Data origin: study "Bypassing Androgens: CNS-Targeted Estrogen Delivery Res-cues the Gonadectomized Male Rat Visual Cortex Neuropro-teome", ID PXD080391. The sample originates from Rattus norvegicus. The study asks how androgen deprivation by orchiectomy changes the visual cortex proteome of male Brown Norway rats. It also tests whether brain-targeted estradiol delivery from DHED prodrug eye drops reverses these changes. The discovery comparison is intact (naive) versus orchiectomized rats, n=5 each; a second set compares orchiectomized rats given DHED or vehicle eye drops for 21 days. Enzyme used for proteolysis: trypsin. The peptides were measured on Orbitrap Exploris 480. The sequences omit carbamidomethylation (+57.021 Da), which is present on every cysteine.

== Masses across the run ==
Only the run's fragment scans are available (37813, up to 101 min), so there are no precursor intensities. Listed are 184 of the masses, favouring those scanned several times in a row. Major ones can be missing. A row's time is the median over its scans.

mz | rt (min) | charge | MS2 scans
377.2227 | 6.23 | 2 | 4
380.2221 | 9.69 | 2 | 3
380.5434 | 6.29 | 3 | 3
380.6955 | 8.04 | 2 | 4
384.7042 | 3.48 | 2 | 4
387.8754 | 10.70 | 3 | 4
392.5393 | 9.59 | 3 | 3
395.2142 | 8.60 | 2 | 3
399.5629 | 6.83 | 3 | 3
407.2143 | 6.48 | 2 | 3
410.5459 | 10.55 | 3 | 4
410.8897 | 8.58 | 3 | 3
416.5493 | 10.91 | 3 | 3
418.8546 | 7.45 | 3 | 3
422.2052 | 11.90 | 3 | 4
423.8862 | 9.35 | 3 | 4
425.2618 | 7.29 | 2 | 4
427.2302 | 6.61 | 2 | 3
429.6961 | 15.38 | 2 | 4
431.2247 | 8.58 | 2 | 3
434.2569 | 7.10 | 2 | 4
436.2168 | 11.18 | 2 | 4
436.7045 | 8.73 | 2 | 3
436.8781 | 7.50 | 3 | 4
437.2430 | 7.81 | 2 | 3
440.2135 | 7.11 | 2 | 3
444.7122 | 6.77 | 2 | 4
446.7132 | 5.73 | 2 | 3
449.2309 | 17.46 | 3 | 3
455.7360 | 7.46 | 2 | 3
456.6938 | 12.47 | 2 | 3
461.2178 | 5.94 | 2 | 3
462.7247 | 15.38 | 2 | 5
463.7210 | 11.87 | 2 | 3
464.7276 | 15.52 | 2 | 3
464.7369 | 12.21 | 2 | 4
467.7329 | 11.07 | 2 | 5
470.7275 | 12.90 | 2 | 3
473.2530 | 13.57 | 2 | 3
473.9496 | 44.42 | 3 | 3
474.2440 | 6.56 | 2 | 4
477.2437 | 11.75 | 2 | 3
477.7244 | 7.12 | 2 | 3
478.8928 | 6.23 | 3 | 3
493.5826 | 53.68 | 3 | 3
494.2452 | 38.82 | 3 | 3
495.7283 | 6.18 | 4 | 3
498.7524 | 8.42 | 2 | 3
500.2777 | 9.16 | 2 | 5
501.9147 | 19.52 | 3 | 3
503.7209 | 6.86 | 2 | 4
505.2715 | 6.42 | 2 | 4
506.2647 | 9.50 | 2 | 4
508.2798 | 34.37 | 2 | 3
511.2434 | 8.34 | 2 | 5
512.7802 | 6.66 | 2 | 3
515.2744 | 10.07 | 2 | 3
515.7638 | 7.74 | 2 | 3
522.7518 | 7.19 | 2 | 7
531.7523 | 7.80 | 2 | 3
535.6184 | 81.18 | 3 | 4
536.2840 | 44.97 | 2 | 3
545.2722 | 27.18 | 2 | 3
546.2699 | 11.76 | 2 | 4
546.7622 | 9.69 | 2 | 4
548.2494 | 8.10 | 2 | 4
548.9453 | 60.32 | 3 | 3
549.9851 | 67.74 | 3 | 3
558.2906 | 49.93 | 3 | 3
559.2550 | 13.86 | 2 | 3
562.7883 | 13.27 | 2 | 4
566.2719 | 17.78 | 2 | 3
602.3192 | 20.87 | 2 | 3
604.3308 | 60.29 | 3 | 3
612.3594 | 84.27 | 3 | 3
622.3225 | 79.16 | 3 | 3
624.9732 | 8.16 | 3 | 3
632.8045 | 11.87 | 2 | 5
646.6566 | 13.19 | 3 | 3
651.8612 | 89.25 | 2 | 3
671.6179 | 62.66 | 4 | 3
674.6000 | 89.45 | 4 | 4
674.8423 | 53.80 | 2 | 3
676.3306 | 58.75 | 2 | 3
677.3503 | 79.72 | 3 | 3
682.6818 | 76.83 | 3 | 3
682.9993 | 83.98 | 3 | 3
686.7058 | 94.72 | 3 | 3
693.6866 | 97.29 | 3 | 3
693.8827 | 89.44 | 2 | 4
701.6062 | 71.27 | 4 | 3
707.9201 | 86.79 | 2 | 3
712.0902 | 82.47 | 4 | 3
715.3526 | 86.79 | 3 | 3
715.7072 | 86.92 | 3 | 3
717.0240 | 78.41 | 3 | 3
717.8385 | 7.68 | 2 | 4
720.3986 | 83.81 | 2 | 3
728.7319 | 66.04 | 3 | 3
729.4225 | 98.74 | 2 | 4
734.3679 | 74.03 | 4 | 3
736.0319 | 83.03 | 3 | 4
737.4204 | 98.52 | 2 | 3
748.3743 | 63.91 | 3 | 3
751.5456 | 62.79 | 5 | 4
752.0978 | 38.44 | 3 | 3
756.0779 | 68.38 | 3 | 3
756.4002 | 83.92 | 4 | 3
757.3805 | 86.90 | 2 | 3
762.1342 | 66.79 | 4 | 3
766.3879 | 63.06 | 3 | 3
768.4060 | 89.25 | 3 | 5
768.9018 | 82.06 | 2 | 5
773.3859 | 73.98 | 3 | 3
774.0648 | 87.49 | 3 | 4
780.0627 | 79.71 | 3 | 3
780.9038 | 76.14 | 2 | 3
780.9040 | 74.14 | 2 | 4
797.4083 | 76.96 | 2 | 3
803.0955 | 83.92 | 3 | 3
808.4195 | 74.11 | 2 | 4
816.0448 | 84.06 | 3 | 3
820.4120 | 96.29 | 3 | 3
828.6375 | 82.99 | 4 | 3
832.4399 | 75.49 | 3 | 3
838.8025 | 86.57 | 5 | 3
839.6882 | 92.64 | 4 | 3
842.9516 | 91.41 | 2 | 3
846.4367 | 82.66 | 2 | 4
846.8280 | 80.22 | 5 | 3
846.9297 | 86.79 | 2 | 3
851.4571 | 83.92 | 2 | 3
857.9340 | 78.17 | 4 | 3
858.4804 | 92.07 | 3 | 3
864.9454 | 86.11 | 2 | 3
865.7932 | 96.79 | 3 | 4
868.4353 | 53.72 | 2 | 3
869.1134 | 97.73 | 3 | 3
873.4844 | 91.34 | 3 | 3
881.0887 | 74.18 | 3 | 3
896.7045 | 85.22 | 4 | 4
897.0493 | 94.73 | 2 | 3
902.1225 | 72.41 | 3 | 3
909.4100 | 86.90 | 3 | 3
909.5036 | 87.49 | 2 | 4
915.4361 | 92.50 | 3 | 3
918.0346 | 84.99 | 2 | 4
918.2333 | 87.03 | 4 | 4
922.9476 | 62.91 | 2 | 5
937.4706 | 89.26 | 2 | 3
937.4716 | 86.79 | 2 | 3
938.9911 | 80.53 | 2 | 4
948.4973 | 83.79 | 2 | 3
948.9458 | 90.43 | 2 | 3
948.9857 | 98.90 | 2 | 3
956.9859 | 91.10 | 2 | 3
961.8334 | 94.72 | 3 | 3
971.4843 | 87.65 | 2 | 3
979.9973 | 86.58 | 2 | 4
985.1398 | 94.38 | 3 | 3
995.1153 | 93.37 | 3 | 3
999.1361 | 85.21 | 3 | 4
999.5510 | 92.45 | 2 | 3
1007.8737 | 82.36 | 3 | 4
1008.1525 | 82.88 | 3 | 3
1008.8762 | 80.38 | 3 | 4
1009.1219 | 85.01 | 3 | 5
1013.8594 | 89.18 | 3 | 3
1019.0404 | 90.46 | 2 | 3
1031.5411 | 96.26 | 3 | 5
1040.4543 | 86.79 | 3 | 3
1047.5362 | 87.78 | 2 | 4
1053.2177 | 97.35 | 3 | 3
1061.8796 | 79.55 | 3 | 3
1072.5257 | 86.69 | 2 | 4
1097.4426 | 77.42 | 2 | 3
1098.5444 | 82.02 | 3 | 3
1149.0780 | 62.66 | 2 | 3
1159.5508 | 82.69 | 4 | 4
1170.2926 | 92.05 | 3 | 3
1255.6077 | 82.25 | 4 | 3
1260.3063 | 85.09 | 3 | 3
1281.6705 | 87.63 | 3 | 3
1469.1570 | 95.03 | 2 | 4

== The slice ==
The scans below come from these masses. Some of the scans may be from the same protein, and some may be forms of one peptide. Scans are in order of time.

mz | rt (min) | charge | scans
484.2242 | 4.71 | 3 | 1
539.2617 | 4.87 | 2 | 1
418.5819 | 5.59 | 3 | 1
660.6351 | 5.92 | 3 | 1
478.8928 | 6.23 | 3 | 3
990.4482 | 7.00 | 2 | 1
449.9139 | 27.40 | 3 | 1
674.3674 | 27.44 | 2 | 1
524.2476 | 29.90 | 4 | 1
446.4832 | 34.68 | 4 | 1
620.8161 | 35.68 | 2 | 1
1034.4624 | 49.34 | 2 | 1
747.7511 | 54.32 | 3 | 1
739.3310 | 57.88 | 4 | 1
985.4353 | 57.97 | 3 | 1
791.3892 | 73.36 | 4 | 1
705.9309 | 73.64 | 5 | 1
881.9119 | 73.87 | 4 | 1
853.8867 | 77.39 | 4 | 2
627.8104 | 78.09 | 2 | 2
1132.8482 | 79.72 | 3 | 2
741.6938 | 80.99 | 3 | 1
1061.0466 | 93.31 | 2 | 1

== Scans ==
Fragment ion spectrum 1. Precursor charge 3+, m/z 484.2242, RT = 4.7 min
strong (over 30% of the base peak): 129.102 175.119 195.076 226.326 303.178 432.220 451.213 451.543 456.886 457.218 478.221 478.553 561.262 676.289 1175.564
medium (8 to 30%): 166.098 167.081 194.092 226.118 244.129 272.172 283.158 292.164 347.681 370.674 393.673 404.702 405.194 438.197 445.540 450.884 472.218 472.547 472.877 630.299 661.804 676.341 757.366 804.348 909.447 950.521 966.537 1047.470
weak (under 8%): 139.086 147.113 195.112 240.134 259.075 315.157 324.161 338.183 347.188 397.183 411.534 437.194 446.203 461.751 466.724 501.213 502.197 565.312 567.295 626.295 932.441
Match: QM[Oxidation]KDKQDEEQR (99%)
Source protein: Calreticulin (Calr, P18418)
Fragment ions: 175.119 (y1); 244.129 (internal KD); 259.075 (b2-NH3); 303.178 (y2); 315.157 (b5-H2O 2+); 324.161 (b5 2+); 393.673 (y6-H2O 2+); 432.220 (y3); 437.194 (b7-NH3 2+); 466.724 (y7 2+); 478.221 (parent-H2O 3+); 478.553 (parent-NH3 3+); 501.213 (b4-H2O); 502.197 (b4-NH3); 561.262 (y4); 661.804 (y10 2+); 676.289 (y5); 757.366 (b6-H2O); 804.348 (y6); 932.441 (y7); 1047.470 (y8); 1175.564 (y9)

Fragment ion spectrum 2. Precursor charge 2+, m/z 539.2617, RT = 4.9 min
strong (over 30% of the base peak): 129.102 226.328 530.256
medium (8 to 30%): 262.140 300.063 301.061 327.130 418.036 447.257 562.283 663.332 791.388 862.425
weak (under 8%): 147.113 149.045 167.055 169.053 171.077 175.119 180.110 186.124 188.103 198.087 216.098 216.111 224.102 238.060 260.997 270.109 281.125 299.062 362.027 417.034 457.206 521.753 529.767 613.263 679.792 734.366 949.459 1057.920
Match: QSAGATN[Deamidated]GKDK (99%)
Source protein: Calmodulin regulator protein PCP4 (Pcp4, P63055)
Fragment ions: 129.102 (y1-H2O); 147.113 (y1); 188.103 (a2); 198.087 (b2-H2O); 216.098 (b2); 262.140 (y2); 270.109 (b3-NH3); 327.130 (b4-NH3); 447.257 (y4); 457.206 (b10-H2O 2+); 530.256 (parent-H2O 2+); 562.283 (y5); 613.263 (b7-H2O); 663.332 (y6); 734.366 (y7); 791.388 (y8); 862.425 (y9); 949.459 (y10)

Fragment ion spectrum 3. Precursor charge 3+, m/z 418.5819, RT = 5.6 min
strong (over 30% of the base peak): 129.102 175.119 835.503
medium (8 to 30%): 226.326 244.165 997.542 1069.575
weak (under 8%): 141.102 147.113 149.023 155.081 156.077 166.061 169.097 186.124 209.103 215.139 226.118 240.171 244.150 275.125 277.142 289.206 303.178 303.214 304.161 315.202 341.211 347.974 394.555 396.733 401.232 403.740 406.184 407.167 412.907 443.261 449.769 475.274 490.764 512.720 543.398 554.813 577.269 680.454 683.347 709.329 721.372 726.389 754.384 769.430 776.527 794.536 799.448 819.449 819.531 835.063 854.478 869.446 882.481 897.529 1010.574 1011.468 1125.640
Match: KKPLRDSNAPK (99%)
Source protein: High mobility group protein 20A (Hmg20a, A0A8I6ATE6)
Fragment ions: 129.102 (b2 2+); 147.113 (y1); 240.171 (b2-NH3); 244.165 (y2); 303.214 (b5-H2O 2+); 315.202 (y3); 412.907 (parent-NH3 3+); 490.764 (y9-NH3 2+); 554.813 (y10-NH3 2+); 683.347 (internal PLRDSN); 882.481 (y8-H2O); 997.542 (y9); 1010.574 (b9); 1125.640 (y10)

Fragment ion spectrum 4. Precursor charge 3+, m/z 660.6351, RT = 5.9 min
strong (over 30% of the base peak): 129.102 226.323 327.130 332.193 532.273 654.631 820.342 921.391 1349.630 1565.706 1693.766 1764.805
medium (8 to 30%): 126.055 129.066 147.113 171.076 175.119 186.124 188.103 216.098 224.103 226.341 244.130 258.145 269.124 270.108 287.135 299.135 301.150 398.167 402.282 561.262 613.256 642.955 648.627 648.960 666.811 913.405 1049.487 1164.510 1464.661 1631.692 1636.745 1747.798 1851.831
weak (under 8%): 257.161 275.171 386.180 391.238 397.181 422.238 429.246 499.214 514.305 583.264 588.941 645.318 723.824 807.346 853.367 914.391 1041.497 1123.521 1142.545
Relative to scan 2, the neutral mass is about 902.37 Da heavier. Recurring here: that scan's b2 and y1. Shifted by that mass: scan 2's y2 to 1164.510 (y11 here), y4 to 1349.630 (y13 here), y5 to 1464.661 (y14 here), y6 to 1565.706 (y15 here), y7 to 1636.745 (y16 here).
Match: QSAGATN[Deamidated]GKDKTSGDNDGQK (98%)
Source protein: Calmodulin regulator protein PCP4 (Pcp4, P63055)
Fragment ions: 129.066 (internal AG); 129.102 (y1-H2O); 147.113 (y1); 186.124 (internal GK); 188.103 (a2); 216.098 (b2); 244.130 (internal KD); 257.161 (y2-H2O); 258.145 (y2-NH3); 269.124 (b3-H2O); 270.108 (b3-NH3); 275.171 (y2); 287.135 (b3); 301.150 (internal N[Deamidated]GK); 327.130 (b4-NH3); 332.193 (y3); 397.181 (b5-H2O); 398.167 (b5-NH3); 429.246 (internal GKDK); 499.214 (b6-NH3); 561.262 (y5); 588.941 (y18 3+); 613.256 (b7-H2O); 654.631 (parent-H2O 3+); 666.811 (y13-NH3 2+); 723.824 (y14-H2O 2+); 820.342 (y8); 853.367 (b18 2+); 913.405 (b10-H2O); 914.391 (b10-NH3); 921.391 (y9); 1041.497 (b11-H2O); 1049.487 (y10); 1142.545 (b12-H2O); 1164.510 (y11); 1349.630 (y13); 1464.661 (y14); 1565.706 (y15); 1631.692 (b17-NH3); 1636.745 (y16); 1693.766 (y17); 1764.805 (y18); 1851.831 (y19)

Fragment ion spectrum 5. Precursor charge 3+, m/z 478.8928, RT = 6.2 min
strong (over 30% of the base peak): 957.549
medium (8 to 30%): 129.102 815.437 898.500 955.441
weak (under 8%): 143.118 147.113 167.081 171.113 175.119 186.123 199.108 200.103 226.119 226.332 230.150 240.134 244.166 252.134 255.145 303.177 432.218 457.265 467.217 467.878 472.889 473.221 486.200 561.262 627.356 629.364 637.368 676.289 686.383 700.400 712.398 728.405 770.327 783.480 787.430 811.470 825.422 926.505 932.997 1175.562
Compared with scan 1, this peptide measures about 15.99 Da lighter. Recurring here: that scan's y1, y2, y3, y4, y5 and y9.
Match: QMKDKQDEEQR (90%)
Source protein: Calreticulin (Calr, P18418)
Fragment ions: 175.119 (y1); 303.177 (y2); 432.218 (y3); 472.889 (parent-H2O 3+); 473.221 (parent-NH3 3+); 486.200 (b4-NH3); 561.262 (y4); 676.289 (y5); 1175.562 (y9)

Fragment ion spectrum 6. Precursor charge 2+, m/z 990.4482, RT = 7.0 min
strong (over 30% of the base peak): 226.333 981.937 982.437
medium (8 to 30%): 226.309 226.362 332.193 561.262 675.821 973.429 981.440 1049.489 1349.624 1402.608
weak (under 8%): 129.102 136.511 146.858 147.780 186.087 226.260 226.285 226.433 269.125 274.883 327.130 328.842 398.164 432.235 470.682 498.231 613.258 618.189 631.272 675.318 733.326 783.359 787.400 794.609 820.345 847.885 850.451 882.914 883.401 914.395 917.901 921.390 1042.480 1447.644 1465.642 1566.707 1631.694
The same neutral mass as scan 4, in a different charge state. Shared peaks include scan 4's y3, y5, y8, y9, y10 and y13.
Match: QSAGATN[Deamidated]GKDKTSGDNDGQK (90%)
Source protein: Calmodulin regulator protein PCP4 (Pcp4, P63055)
Fragment ions: 129.102 (y1-H2O); 186.087 (internal GQ); 269.125 (b3-H2O); 327.130 (b4-NH3); 332.193 (y3); 398.164 (b5-NH3); 498.231 (b6-H2O); 561.262 (y5); 613.258 (b7-H2O); 631.272 (b7); 675.318 (y13 2+); 675.821 (y13 2+ isotope); 733.326 (y7); 783.359 (y15 2+); 820.345 (y8); 882.914 (y18 2+); 914.395 (b10-NH3); 917.901 (y19-NH3 2+); 921.390 (y9); 981.440 (parent-H2O 2+); 981.937 (parent-NH3 2+); 982.437 (parent-NH3 2+ isotope); 1042.480 (b11-NH3); 1049.489 (y10); 1349.624 (y13); 1402.608 (b15-NH3); 1447.644 (y14-NH3); 1631.694 (b17-NH3)

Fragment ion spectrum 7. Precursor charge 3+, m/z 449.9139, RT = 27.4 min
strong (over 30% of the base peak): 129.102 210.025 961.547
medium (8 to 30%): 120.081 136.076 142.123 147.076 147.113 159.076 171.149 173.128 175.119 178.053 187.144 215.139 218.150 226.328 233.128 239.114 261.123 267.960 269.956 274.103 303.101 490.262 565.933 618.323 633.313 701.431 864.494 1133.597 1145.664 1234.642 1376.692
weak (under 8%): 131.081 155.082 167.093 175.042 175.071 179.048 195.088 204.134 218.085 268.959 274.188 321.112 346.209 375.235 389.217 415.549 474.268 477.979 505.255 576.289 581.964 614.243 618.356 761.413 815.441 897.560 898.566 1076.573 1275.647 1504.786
Match: ITGDPYKVQQAK (99%)
Source protein: Far upstream element-binding protein 1 (Fubp1, Q32PX7)
Fragment ions: 129.102 (y1-H2O); 136.076 (Y immonium); 147.113 (y1); 187.144 (a2); 215.139 (b2); 218.150 (y2); 274.103 (internal TGD); 346.209 (y3); 389.217 (internal PYK); 474.268 (y4); 701.431 (y6); 864.494 (y7); 961.547 (y8); 1076.573 (y9); 1133.597 (y10); 1234.642 (y11)

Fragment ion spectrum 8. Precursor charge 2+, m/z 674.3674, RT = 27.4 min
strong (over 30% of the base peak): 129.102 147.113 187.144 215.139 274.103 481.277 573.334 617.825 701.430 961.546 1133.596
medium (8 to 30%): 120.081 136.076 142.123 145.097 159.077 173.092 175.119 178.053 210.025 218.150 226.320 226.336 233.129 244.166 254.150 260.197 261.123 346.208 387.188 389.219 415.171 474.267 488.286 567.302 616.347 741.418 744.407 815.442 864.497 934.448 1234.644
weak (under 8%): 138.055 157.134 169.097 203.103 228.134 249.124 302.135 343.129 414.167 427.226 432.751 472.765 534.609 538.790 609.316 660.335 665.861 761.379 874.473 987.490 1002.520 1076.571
The same neutral mass as scan 7, at another charge and at about the same time. Recurring here: scan 7's y3, y4, y6, y7, y8, y9, y10 and y11.
Match: ITGDPYKVQQAK (99%)
Source protein: Far upstream element-binding protein 1 (Fubp1, Q32PX7)
Fragment ions: 129.102 (y1-H2O); 136.076 (Y immonium); 147.113 (y1); 159.077 (internal TG); 187.144 (a2); 215.139 (b2); 218.150 (y2); 228.134 (internal VQ); 233.129 (internal PY-CO); 244.166 (a3); 254.150 (b3-H2O); 261.123 (internal PY); 274.103 (internal TGD); 346.208 (y3); 387.188 (b4); 389.219 (internal PYK); 432.751 (y7 2+); 472.765 (y8-NH3 2+); 474.267 (y4); 481.277 (y8 2+); 488.286 (internal PYKV); 538.790 (y9 2+); 567.302 (y10 2+); 573.334 (y5); 609.316 (y11-NH3 2+); 616.347 (internal PYKVQ); 617.825 (y11 2+); 701.430 (y6); 744.407 (internal PYKVQQ); 864.497 (y7); 874.473 (b8); 961.546 (y8); 1002.520 (b9); 1076.571 (y9); 1133.596 (y10); 1234.644 (y11)

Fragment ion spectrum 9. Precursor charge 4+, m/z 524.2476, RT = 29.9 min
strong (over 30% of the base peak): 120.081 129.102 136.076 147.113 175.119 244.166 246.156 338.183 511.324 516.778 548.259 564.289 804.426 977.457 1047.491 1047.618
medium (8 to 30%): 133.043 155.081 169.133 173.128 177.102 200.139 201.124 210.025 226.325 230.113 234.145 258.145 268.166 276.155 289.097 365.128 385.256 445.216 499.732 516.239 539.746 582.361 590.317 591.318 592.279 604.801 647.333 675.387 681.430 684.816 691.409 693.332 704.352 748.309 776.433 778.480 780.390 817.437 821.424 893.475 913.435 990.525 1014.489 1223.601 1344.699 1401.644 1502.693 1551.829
Match: SRNSFTCQVTHEGNTVEK (99%)
Source protein: Ig lambda-2 chain C region (P20767)
Fragment ions: 120.081 (F immonium); 129.102 (y1-H2O); 133.043 (C(cam) immonium); 147.113 (y1); 258.145 (y2-H2O); 276.155 (y2); 445.216 (b4); 564.289 (a5); 590.317 (y5); 592.279 (b5); 647.333 (y6); 693.332 (b6); 913.435 (y8); 1014.489 (y9); 1047.491 (parent 2+); 1223.601 (y11-H2O); 1401.644 (y12); 1502.693 (y13)
Probable second peptide in the scan: EPHKDQGPVAPGLPK (3+), giving 244.166 (y2); 511.324 (y5); 582.361 (y6); 681.430 (y7); 778.480 (y8)

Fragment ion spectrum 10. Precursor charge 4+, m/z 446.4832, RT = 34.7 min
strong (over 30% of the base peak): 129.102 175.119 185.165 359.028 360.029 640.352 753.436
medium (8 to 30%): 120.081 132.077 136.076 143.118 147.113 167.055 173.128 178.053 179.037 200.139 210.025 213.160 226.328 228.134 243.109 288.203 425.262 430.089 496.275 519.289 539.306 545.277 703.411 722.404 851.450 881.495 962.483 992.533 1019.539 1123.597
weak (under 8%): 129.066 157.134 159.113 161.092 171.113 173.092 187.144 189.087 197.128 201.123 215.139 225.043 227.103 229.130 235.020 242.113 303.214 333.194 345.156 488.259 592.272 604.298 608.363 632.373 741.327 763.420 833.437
Match: LPEYTLSQEGGPAHKR (90%)
Source protein: Interferon-inducible double-stranded RNA-dependent protein kinase activator A (Prkra, Q4V8C7)
Fragment ions: 136.076 (Y immonium); 175.119 (y1); 303.214 (y2); 333.194 (y6 2+); 604.298 (b5); 608.363 (y5); 722.404 (y7); 833.437 (y8-H2O); 851.450 (y8); 962.483 (y9-NH3)
Probable second peptide in the scan: VLNQQLTNHIR (3+), giving 213.160 (b2); 288.203 (y2); 425.262 (y3); 539.306 (y4); 640.352 (y5); 753.436 (y6); 881.495 (y7); 1123.597 (y9)

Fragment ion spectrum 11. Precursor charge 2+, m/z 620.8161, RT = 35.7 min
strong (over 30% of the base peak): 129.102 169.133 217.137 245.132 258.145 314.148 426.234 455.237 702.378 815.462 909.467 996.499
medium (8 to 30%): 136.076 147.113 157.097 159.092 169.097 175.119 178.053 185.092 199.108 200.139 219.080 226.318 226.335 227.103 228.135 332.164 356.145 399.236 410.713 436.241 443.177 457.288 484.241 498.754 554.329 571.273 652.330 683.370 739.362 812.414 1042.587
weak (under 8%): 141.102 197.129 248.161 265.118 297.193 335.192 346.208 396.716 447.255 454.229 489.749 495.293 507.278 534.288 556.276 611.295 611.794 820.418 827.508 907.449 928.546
Match: LMSPEEKPAPAA (99%)
Source protein: Apolipoprotein A-II (Apoa2, P04638)
Fragment ions: 217.137 (a2); 245.132 (b2); 258.145 (y3); 297.193 (internal KPA); 332.164 (b3); 356.145 (internal PEE); 426.234 (y5); 443.177 (internal SPEE); 455.237 (y9 2+); 484.241 (internal PEEK); 489.749 (y10-H2O 2+); 498.754 (y10 2+); 554.329 (y6); 652.330 (internal PEEKPA); 683.370 (y7); 812.414 (y8); 909.467 (y9); 996.499 (y10)

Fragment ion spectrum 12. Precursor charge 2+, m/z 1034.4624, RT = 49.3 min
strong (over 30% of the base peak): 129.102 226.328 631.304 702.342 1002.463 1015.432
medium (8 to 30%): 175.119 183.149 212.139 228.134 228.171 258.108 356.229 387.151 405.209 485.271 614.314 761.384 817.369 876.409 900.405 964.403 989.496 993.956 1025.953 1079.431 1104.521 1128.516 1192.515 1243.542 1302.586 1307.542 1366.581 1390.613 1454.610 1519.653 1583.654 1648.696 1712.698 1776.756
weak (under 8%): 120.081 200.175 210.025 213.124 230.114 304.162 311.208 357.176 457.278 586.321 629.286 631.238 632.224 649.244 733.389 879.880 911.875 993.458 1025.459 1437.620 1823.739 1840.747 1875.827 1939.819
Match: KVQEEFDIDM[Oxidation]DAPETER (99%)
Source protein: Calmodulin regulator protein PCP4 (Pcp4, P63055)
Fragment ions: 120.081 (F immonium); 175.119 (y1); 200.175 (a2); 228.134 (internal VQ); 228.171 (b2); 230.114 (internal QE-CO); 258.108 (internal QE); 304.162 (y2); 356.229 (b3); 357.176 (internal VQE); 387.151 (internal QEE); 405.209 (y3); 457.278 (a4); 485.271 (b4); 586.321 (a5); 614.314 (b5); 631.304 (y5); 702.342 (y6); 733.389 (a6); 761.384 (b6); 817.369 (y7); 876.409 (b7); 900.405 (y8-CH4SO); 911.875 (y15-H2O 2+); 964.403 (y8); 989.496 (b8); 1002.463 (parent-CH4SO 2+); 1015.432 (y9-CH4SO); 1025.459 (parent-H2O 2+); 1025.953 (parent-NH3 2+); 1079.431 (y9); 1104.521 (b9); 1128.516 (y10-CH4SO); 1192.515 (y10); 1243.542 (y11-CH4SO); 1302.586 (b11-CH4SO); 1307.542 (y11); 1366.581 (b11); 1390.613 (y12-CH4SO); 1437.620 (b12); 1454.610 (y12); 1519.653 (y13-CH4SO); 1583.654 (y13); 1648.696 (y14-CH4SO); 1712.698 (y14); 1776.756 (y15-CH4SO); 1823.739 (y15-NH3); 1840.747 (y15); 1875.827 (y16-CH4SO); 1939.819 (y16)

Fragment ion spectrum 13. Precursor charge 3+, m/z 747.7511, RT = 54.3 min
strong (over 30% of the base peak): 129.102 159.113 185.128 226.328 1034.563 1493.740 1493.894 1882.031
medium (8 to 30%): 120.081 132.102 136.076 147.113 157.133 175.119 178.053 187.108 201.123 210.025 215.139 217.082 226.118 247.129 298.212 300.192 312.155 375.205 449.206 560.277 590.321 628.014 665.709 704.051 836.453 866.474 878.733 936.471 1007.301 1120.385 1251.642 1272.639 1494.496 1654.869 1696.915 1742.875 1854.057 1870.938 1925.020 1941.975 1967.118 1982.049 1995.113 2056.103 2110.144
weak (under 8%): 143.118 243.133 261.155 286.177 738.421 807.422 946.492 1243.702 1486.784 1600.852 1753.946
Match: KGPASPTRPAAPRPSEAPLLDL (90%)
Source protein: dynamin GTPase (Dnm1, A0A8I6AHJ0)
Fragment ions: 132.102 (y1); 226.118 (internal GPA); 247.129 (y2); 836.453 (b17 2+); 1034.563 (b11); 1600.852 (b16); 1654.869 (b17-NH3); 1882.031 (b19); 1967.118 (a20); 1995.113 (b20); 2056.103 (y20); 2110.144 (b21)

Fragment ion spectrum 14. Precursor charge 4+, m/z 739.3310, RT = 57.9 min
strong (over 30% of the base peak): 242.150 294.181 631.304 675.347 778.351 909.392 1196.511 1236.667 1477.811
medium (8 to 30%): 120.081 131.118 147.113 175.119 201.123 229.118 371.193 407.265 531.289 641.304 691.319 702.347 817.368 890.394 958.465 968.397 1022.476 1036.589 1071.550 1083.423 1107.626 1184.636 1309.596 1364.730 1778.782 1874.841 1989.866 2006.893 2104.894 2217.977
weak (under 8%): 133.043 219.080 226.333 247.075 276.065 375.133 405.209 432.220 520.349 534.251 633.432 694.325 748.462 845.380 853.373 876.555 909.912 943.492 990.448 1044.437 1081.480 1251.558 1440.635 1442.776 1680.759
Relative to scan 12, the neutral mass is about 886.38 Da heavier. Recurring here: that scan's y1, y3, y5, y6 and y7.
Match: TSGDNDGQKKVQEEFDIDMDAPETER (90%)
Source protein: Calmodulin regulator protein PCP4 (Pcp4, P63055)
Fragment ions: 120.081 (F immonium); 175.119 (y1); 405.209 (y3); 534.251 (y4); 631.304 (y5); 694.325 (b13 2+); 702.347 (y6); 817.368 (y7); 1778.782 (b16); 1874.841 (b17-NH3); 1989.866 (b18-NH3); 2006.893 (b18)
Probable second peptide in the scan: LQEACKDILLFK (2+), giving 147.113 (y1); 242.150 (b2); 294.181 (y2); 371.193 (b3); 407.265 (y3); 520.349 (y4); 633.432 (y5); 748.462 (y6); 845.380 (b7); 876.555 (y7); 958.465 (b8); 1036.589 (y8); 1071.550 (b9); 1107.626 (y9); 1184.636 (b10); 1236.667 (y10); 1364.730 (y11)

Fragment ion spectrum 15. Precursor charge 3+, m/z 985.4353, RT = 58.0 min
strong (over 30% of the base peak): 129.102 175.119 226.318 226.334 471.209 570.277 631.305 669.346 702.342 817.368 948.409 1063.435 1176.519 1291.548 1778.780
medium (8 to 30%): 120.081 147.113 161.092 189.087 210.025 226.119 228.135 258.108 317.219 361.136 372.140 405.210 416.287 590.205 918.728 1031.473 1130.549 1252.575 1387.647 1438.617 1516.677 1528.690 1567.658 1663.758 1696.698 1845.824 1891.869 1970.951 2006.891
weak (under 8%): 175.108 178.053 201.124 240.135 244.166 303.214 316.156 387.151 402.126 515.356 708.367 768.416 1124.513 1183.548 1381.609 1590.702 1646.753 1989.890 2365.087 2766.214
The same neutral mass as scan 14, in a different charge state and at about the same time. The peaks in common include that scan's b16, b18, y1, y3, y5, y6 and y7.
Match: TSGDNDGQKKVQEEFDIDMDAPETER (99%)
Source protein: Calmodulin regulator protein PCP4 (Pcp4, P63055)
Fragment ions: 120.081 (F immonium); 161.092 (a2); 175.119 (y1); 189.087 (b2); 228.135 (internal VQ); 258.108 (internal QE); 316.156 (y5 2+); 361.136 (b4); 387.151 (internal QEE); 402.126 (internal GDND); 405.210 (y3); 590.205 (b6); 631.305 (y5); 702.342 (y6); 817.368 (y7); 948.409 (y8); 1031.473 (b10); 1063.435 (y9); 1130.549 (b11); 1176.519 (y10); 1291.548 (y11); 1387.647 (b13); 1438.617 (y12); 1516.677 (b14); 1567.658 (y13); 1663.758 (b15); 1696.698 (y14); 1778.780 (b16); 1891.869 (b17); 2006.891 (b18); 2365.087 (y20); 2766.214 (y24)

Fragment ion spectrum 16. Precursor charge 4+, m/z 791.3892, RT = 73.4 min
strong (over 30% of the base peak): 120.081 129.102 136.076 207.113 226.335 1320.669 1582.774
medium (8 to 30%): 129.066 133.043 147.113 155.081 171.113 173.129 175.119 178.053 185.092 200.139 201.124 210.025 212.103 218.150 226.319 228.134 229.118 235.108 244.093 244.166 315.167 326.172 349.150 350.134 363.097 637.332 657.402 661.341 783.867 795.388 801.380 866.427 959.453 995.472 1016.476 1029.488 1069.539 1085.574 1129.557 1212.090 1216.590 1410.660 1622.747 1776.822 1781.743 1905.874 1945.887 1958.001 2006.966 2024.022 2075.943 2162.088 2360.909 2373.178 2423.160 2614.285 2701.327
Match: FSNISPENHISLTNVVGHSLGCTWHSLR (90%)
Source protein: Interferon-inducible double-stranded RNA-dependent protein kinase activator A (Prkra, Q4V8C7)
Fragment ions: 120.081 (F immonium); 133.043 (C(cam) immonium); 175.119 (y1); 207.113 (a2); 235.108 (b2); 315.167 (internal SNI); 349.150 (b3); 959.453 (y7); 1016.476 (y8); 1129.557 (y9); 1216.590 (y10); 1410.660 (y12); 2024.022 (y18); 2614.285 (y23); 2701.327 (y24)

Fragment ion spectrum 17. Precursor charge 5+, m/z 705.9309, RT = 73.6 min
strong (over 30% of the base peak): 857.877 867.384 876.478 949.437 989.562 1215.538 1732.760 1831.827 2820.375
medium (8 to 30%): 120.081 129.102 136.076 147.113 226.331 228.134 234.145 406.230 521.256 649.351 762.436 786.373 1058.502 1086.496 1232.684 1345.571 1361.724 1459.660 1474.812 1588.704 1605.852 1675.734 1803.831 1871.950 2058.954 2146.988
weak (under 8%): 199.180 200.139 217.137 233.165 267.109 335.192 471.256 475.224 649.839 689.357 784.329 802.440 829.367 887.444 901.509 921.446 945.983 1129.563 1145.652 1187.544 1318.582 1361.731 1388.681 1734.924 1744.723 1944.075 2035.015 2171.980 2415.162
Match: LFPGGLDQKDMHGDSEYNIMFGPDICGPGTKK selected as M+1 (25%)
Source protein: Calreticulin (Calr, P18418), if the peptide is right
Fragment ions: 120.081 (F immonium); 129.102 (y1-H2O); 136.076 (Y immonium); 147.113 (y1); 233.165 (a2); 1129.563 (y11)

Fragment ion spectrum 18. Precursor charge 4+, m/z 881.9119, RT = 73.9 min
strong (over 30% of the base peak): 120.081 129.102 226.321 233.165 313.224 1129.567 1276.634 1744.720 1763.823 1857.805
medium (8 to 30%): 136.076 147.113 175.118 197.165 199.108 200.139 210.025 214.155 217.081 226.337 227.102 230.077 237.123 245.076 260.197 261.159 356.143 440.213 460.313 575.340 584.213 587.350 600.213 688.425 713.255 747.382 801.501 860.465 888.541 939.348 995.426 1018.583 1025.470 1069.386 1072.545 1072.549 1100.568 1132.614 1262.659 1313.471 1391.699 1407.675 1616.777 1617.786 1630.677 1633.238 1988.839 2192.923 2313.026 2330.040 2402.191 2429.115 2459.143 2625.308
Match: LFPGGLDQKDMHGDSEYNIMFGPDICGPGTKK (90%)
Source protein: Calreticulin (Calr, P18418)
Fragment ions: 120.081 (F immonium); 129.102 (y1-H2O); 136.076 (Y immonium); 147.113 (y1); 233.165 (a2); 261.159 (b2); 440.213 (internal PGGLD); 587.350 (y6); 747.382 (y7); 860.465 (y8); 1072.545 (y10); 1129.567 (y11); 1276.634 (y12); 1407.675 (y13); 1617.786 (y15-NH3)
Probable second peptide in the scan: KAIPPGCGDEPEEEDESILDTVIK (3+), giving 200.139 (b2); 260.197 (y2); 313.224 (b3); 460.313 (y4); 575.340 (y5); 688.425 (y6); 888.541 (y8); 1025.470 (b10); 1132.614 (y10)

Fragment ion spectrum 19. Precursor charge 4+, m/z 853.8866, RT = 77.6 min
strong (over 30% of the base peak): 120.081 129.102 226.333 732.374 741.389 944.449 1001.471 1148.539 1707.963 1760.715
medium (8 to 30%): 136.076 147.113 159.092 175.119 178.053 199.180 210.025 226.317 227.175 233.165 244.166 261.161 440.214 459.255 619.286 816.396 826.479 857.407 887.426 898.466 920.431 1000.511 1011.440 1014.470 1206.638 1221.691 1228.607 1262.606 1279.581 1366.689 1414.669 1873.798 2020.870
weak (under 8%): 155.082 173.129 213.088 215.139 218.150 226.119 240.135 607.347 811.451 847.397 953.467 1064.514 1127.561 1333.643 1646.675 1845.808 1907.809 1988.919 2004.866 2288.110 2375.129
Match: LFPGGLDQKDM[Oxidation]HGDSEYNIMFGPDICGPGTK (85%)
Source protein: Calreticulin (Calr, P18418)
Fragment ions: 120.081 (F immonium); 129.102 (y1-H2O); 136.076 (Y immonium); 147.113 (y1); 233.165 (a2); 261.161 (b2); 440.214 (internal PGGLD); 459.255 (y5); 619.286 (y6); 732.374 (y7); 847.397 (y8); 944.449 (y9); 1001.471 (y10); 1148.539 (y11); 1279.581 (y12); 2020.870 (b18)

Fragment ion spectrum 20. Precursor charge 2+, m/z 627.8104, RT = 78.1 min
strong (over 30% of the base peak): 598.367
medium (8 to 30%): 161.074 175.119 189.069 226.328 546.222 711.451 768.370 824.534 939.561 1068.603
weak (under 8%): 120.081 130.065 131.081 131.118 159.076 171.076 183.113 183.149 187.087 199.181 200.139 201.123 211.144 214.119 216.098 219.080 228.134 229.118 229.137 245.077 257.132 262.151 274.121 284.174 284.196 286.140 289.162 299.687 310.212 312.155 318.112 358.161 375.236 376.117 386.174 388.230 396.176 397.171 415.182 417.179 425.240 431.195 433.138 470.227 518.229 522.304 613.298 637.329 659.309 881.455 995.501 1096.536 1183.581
Match: TGTNLMDFLSR (99%)
Source protein: Apolipoprotein A-II (Apoa2, P04638)
Fragment ions: 120.081 (F immonium); 131.081 (a2); 159.076 (b2); 175.119 (y1); 262.151 (y2); 375.236 (y3); 470.227 (b5-NH3); 522.304 (y4); 637.329 (y5); 768.370 (y6); 881.455 (y7); 995.501 (y8); 1096.536 (y9)

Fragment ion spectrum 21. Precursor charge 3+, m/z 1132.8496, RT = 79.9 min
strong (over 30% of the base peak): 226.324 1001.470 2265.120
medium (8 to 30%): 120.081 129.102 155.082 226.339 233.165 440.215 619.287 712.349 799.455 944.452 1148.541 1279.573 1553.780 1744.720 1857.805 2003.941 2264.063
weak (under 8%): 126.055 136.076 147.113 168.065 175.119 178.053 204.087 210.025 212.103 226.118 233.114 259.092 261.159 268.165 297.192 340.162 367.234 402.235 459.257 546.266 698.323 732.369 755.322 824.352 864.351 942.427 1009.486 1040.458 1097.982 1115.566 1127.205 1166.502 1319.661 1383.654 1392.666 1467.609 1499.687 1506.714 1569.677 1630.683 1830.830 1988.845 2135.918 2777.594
Against scan 19, the neutral mass is about 15.99 Da lighter. Shared peaks include that scan's y1, y5, y6, y7, y9, y10, y11 and y12.
Match: LFPGGLDQKDMHGDSEYNIMFGPDICGPGTK (90%)
Source protein: Calreticulin (Calr, P18418)
Fragment ions: 120.081 (F immonium); 129.102 (y1-H2O); 136.076 (Y immonium); 147.113 (y1); 212.103 (internal PGG); 233.165 (a2); 261.159 (b2); 402.235 (y4); 440.215 (internal PGGLD); 459.257 (y5); 619.287 (y6); 732.369 (y7); 944.452 (y9); 1001.470 (y10); 1097.982 (y20 2+); 1148.541 (y11); 1279.573 (y12); 1392.666 (y13); 1506.714 (y14)

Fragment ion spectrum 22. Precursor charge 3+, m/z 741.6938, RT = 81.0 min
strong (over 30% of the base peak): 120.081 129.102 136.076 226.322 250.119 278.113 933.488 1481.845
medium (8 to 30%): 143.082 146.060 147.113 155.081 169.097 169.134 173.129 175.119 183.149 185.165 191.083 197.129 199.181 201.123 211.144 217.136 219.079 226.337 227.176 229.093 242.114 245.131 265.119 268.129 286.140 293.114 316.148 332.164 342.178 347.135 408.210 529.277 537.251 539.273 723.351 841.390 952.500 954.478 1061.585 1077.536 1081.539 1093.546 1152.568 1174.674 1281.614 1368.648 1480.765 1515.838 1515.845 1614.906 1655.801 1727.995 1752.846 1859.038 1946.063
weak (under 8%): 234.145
Match: DSGPLPSTVSEAEFEEIMKR selected as M+1 (90%)
Source protein: Cleavage and polyadenylation specificity factor subunit 7 (Cpsf7, Q5XI29)
Fragment ions: 120.081 (F immonium); 175.119 (y1); 952.500 (y7); 1081.539 (y8); 1152.568 (y9); 1281.614 (y10); 1368.648 (y11); 1655.801 (y14); 1752.846 (y15)

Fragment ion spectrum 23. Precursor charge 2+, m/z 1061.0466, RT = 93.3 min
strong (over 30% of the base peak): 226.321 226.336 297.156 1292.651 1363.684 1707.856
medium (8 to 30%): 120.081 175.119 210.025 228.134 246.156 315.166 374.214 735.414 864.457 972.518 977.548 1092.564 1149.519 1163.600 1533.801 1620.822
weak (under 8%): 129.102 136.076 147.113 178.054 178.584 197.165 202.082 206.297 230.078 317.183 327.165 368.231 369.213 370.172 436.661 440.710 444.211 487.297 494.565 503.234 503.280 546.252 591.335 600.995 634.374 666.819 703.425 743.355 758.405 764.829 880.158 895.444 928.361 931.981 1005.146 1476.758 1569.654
Match: INSVSSGLAEADLETFLQAR (99%)
Source protein: Citramalyl-CoA lyase, mitochondrial (Clybl, Q5I0K3)
Fragment ions: 120.081 (F immonium); 175.119 (y1); 202.082 (internal NS); 228.134 (b2); 246.156 (y2); 297.156 (b3-H2O); 315.166 (b3); 374.214 (y3); 487.297 (y4); 735.414 (y6); 758.405 (b8); 864.457 (y7); 895.444 (y17-NH3 2+); 977.548 (y8); 1092.564 (y9); 1163.600 (y10); 1292.651 (y11); 1363.684 (y12); 1476.758 (y13); 1533.801 (y14); 1620.822 (y15); 1707.856 (y16)

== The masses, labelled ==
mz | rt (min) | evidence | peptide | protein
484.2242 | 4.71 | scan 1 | QM[Oxidation]KDKQDEEQR | Calr
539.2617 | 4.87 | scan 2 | QSAGATN[Deamidated]GKDK | Pcp4
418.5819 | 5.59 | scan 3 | KKPLRDSNAPK | Hmg20a
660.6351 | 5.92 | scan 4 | QSAGATN[Deamidated]GKDKTSGDNDGQK | Pcp4
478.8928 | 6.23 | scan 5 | QMKDKQDEEQR | Calr
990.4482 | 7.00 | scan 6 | QSAGATN[Deamidated]GKDKTSGDNDGQK | Pcp4
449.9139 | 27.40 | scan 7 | ITGDPYKVQQAK | Fubp1
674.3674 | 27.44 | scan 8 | ITGDPYKVQQAK | Fubp1
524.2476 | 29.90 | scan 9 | SRNSFTCQVTHEGNTVEK | Ig lambda-2 chain C region (P20767)
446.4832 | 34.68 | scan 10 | LPEYTLSQEGGPAHKR | Prkra
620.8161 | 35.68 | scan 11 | LMSPEEKPAPAA | Apoa2
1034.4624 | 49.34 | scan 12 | KVQEEFDIDM[Oxidation]DAPETER | Pcp4
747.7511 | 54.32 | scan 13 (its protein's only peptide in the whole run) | KGPASPTRPAAPRPSEAPLLDL | Dnm1 (rests on one peptide)
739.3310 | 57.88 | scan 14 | TSGDNDGQKKVQEEFDIDMDAPETER | Pcp4
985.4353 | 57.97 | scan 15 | TSGDNDGQKKVQEEFDIDMDAPETER | Pcp4
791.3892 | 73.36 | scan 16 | FSNISPENHISLTNVVGHSLGCTWHSLR | Prkra
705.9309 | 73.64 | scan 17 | LFPGGLDQKDMHGDSEYNIMFGPDICGPGTKK selected as M+1 (only a guess) | Calr, if the peptide is right
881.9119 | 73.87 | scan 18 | LFPGGLDQKDMHGDSEYNIMFGPDICGPGTKK | Calr
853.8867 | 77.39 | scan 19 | LFPGGLDQKDM[Oxidation]HGDSEYNIMFGPDICGPGTK | Calr
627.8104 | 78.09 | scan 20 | TGTNLMDFLSR | Apoa2
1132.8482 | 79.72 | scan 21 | LFPGGLDQKDMHGDSEYNIMFGPDICGPGTK | Calr
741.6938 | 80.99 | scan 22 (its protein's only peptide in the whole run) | DSGPLPSTVSEAEFEEIMKR selected as M+1 | Cpsf7 (rests on one peptide)
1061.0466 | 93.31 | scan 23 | INSVSSGLAEADLETFLQAR | Clybl

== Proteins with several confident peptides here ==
- Scans 1, 5, 18, 19 and 21: 3 peptides of Calreticulin (Calr, P18418). These scans cover residues 112-143 and 356-366 of its 416 residues. Scan 17 may belong here too.
- Scans 2, 4, 6, 12, 14 and 15: 4 peptides of Calmodulin regulator protein PCP4 (Pcp4, P63055). These scans cover residues 5-41 of its 62 residues.
- Scans 10 and 16: 2 peptides of Interferon-inducible double-stranded RNA-dependent protein kinase activator A (Prkra, Q4V8C7). These scans cover residues 142-157 and 192-219 of its 313 residues.
- Scans 11 and 20: 2 peptides of Apolipoprotein A-II (Apoa2, P04638). These scans cover residues 79-101 of its 102 residues.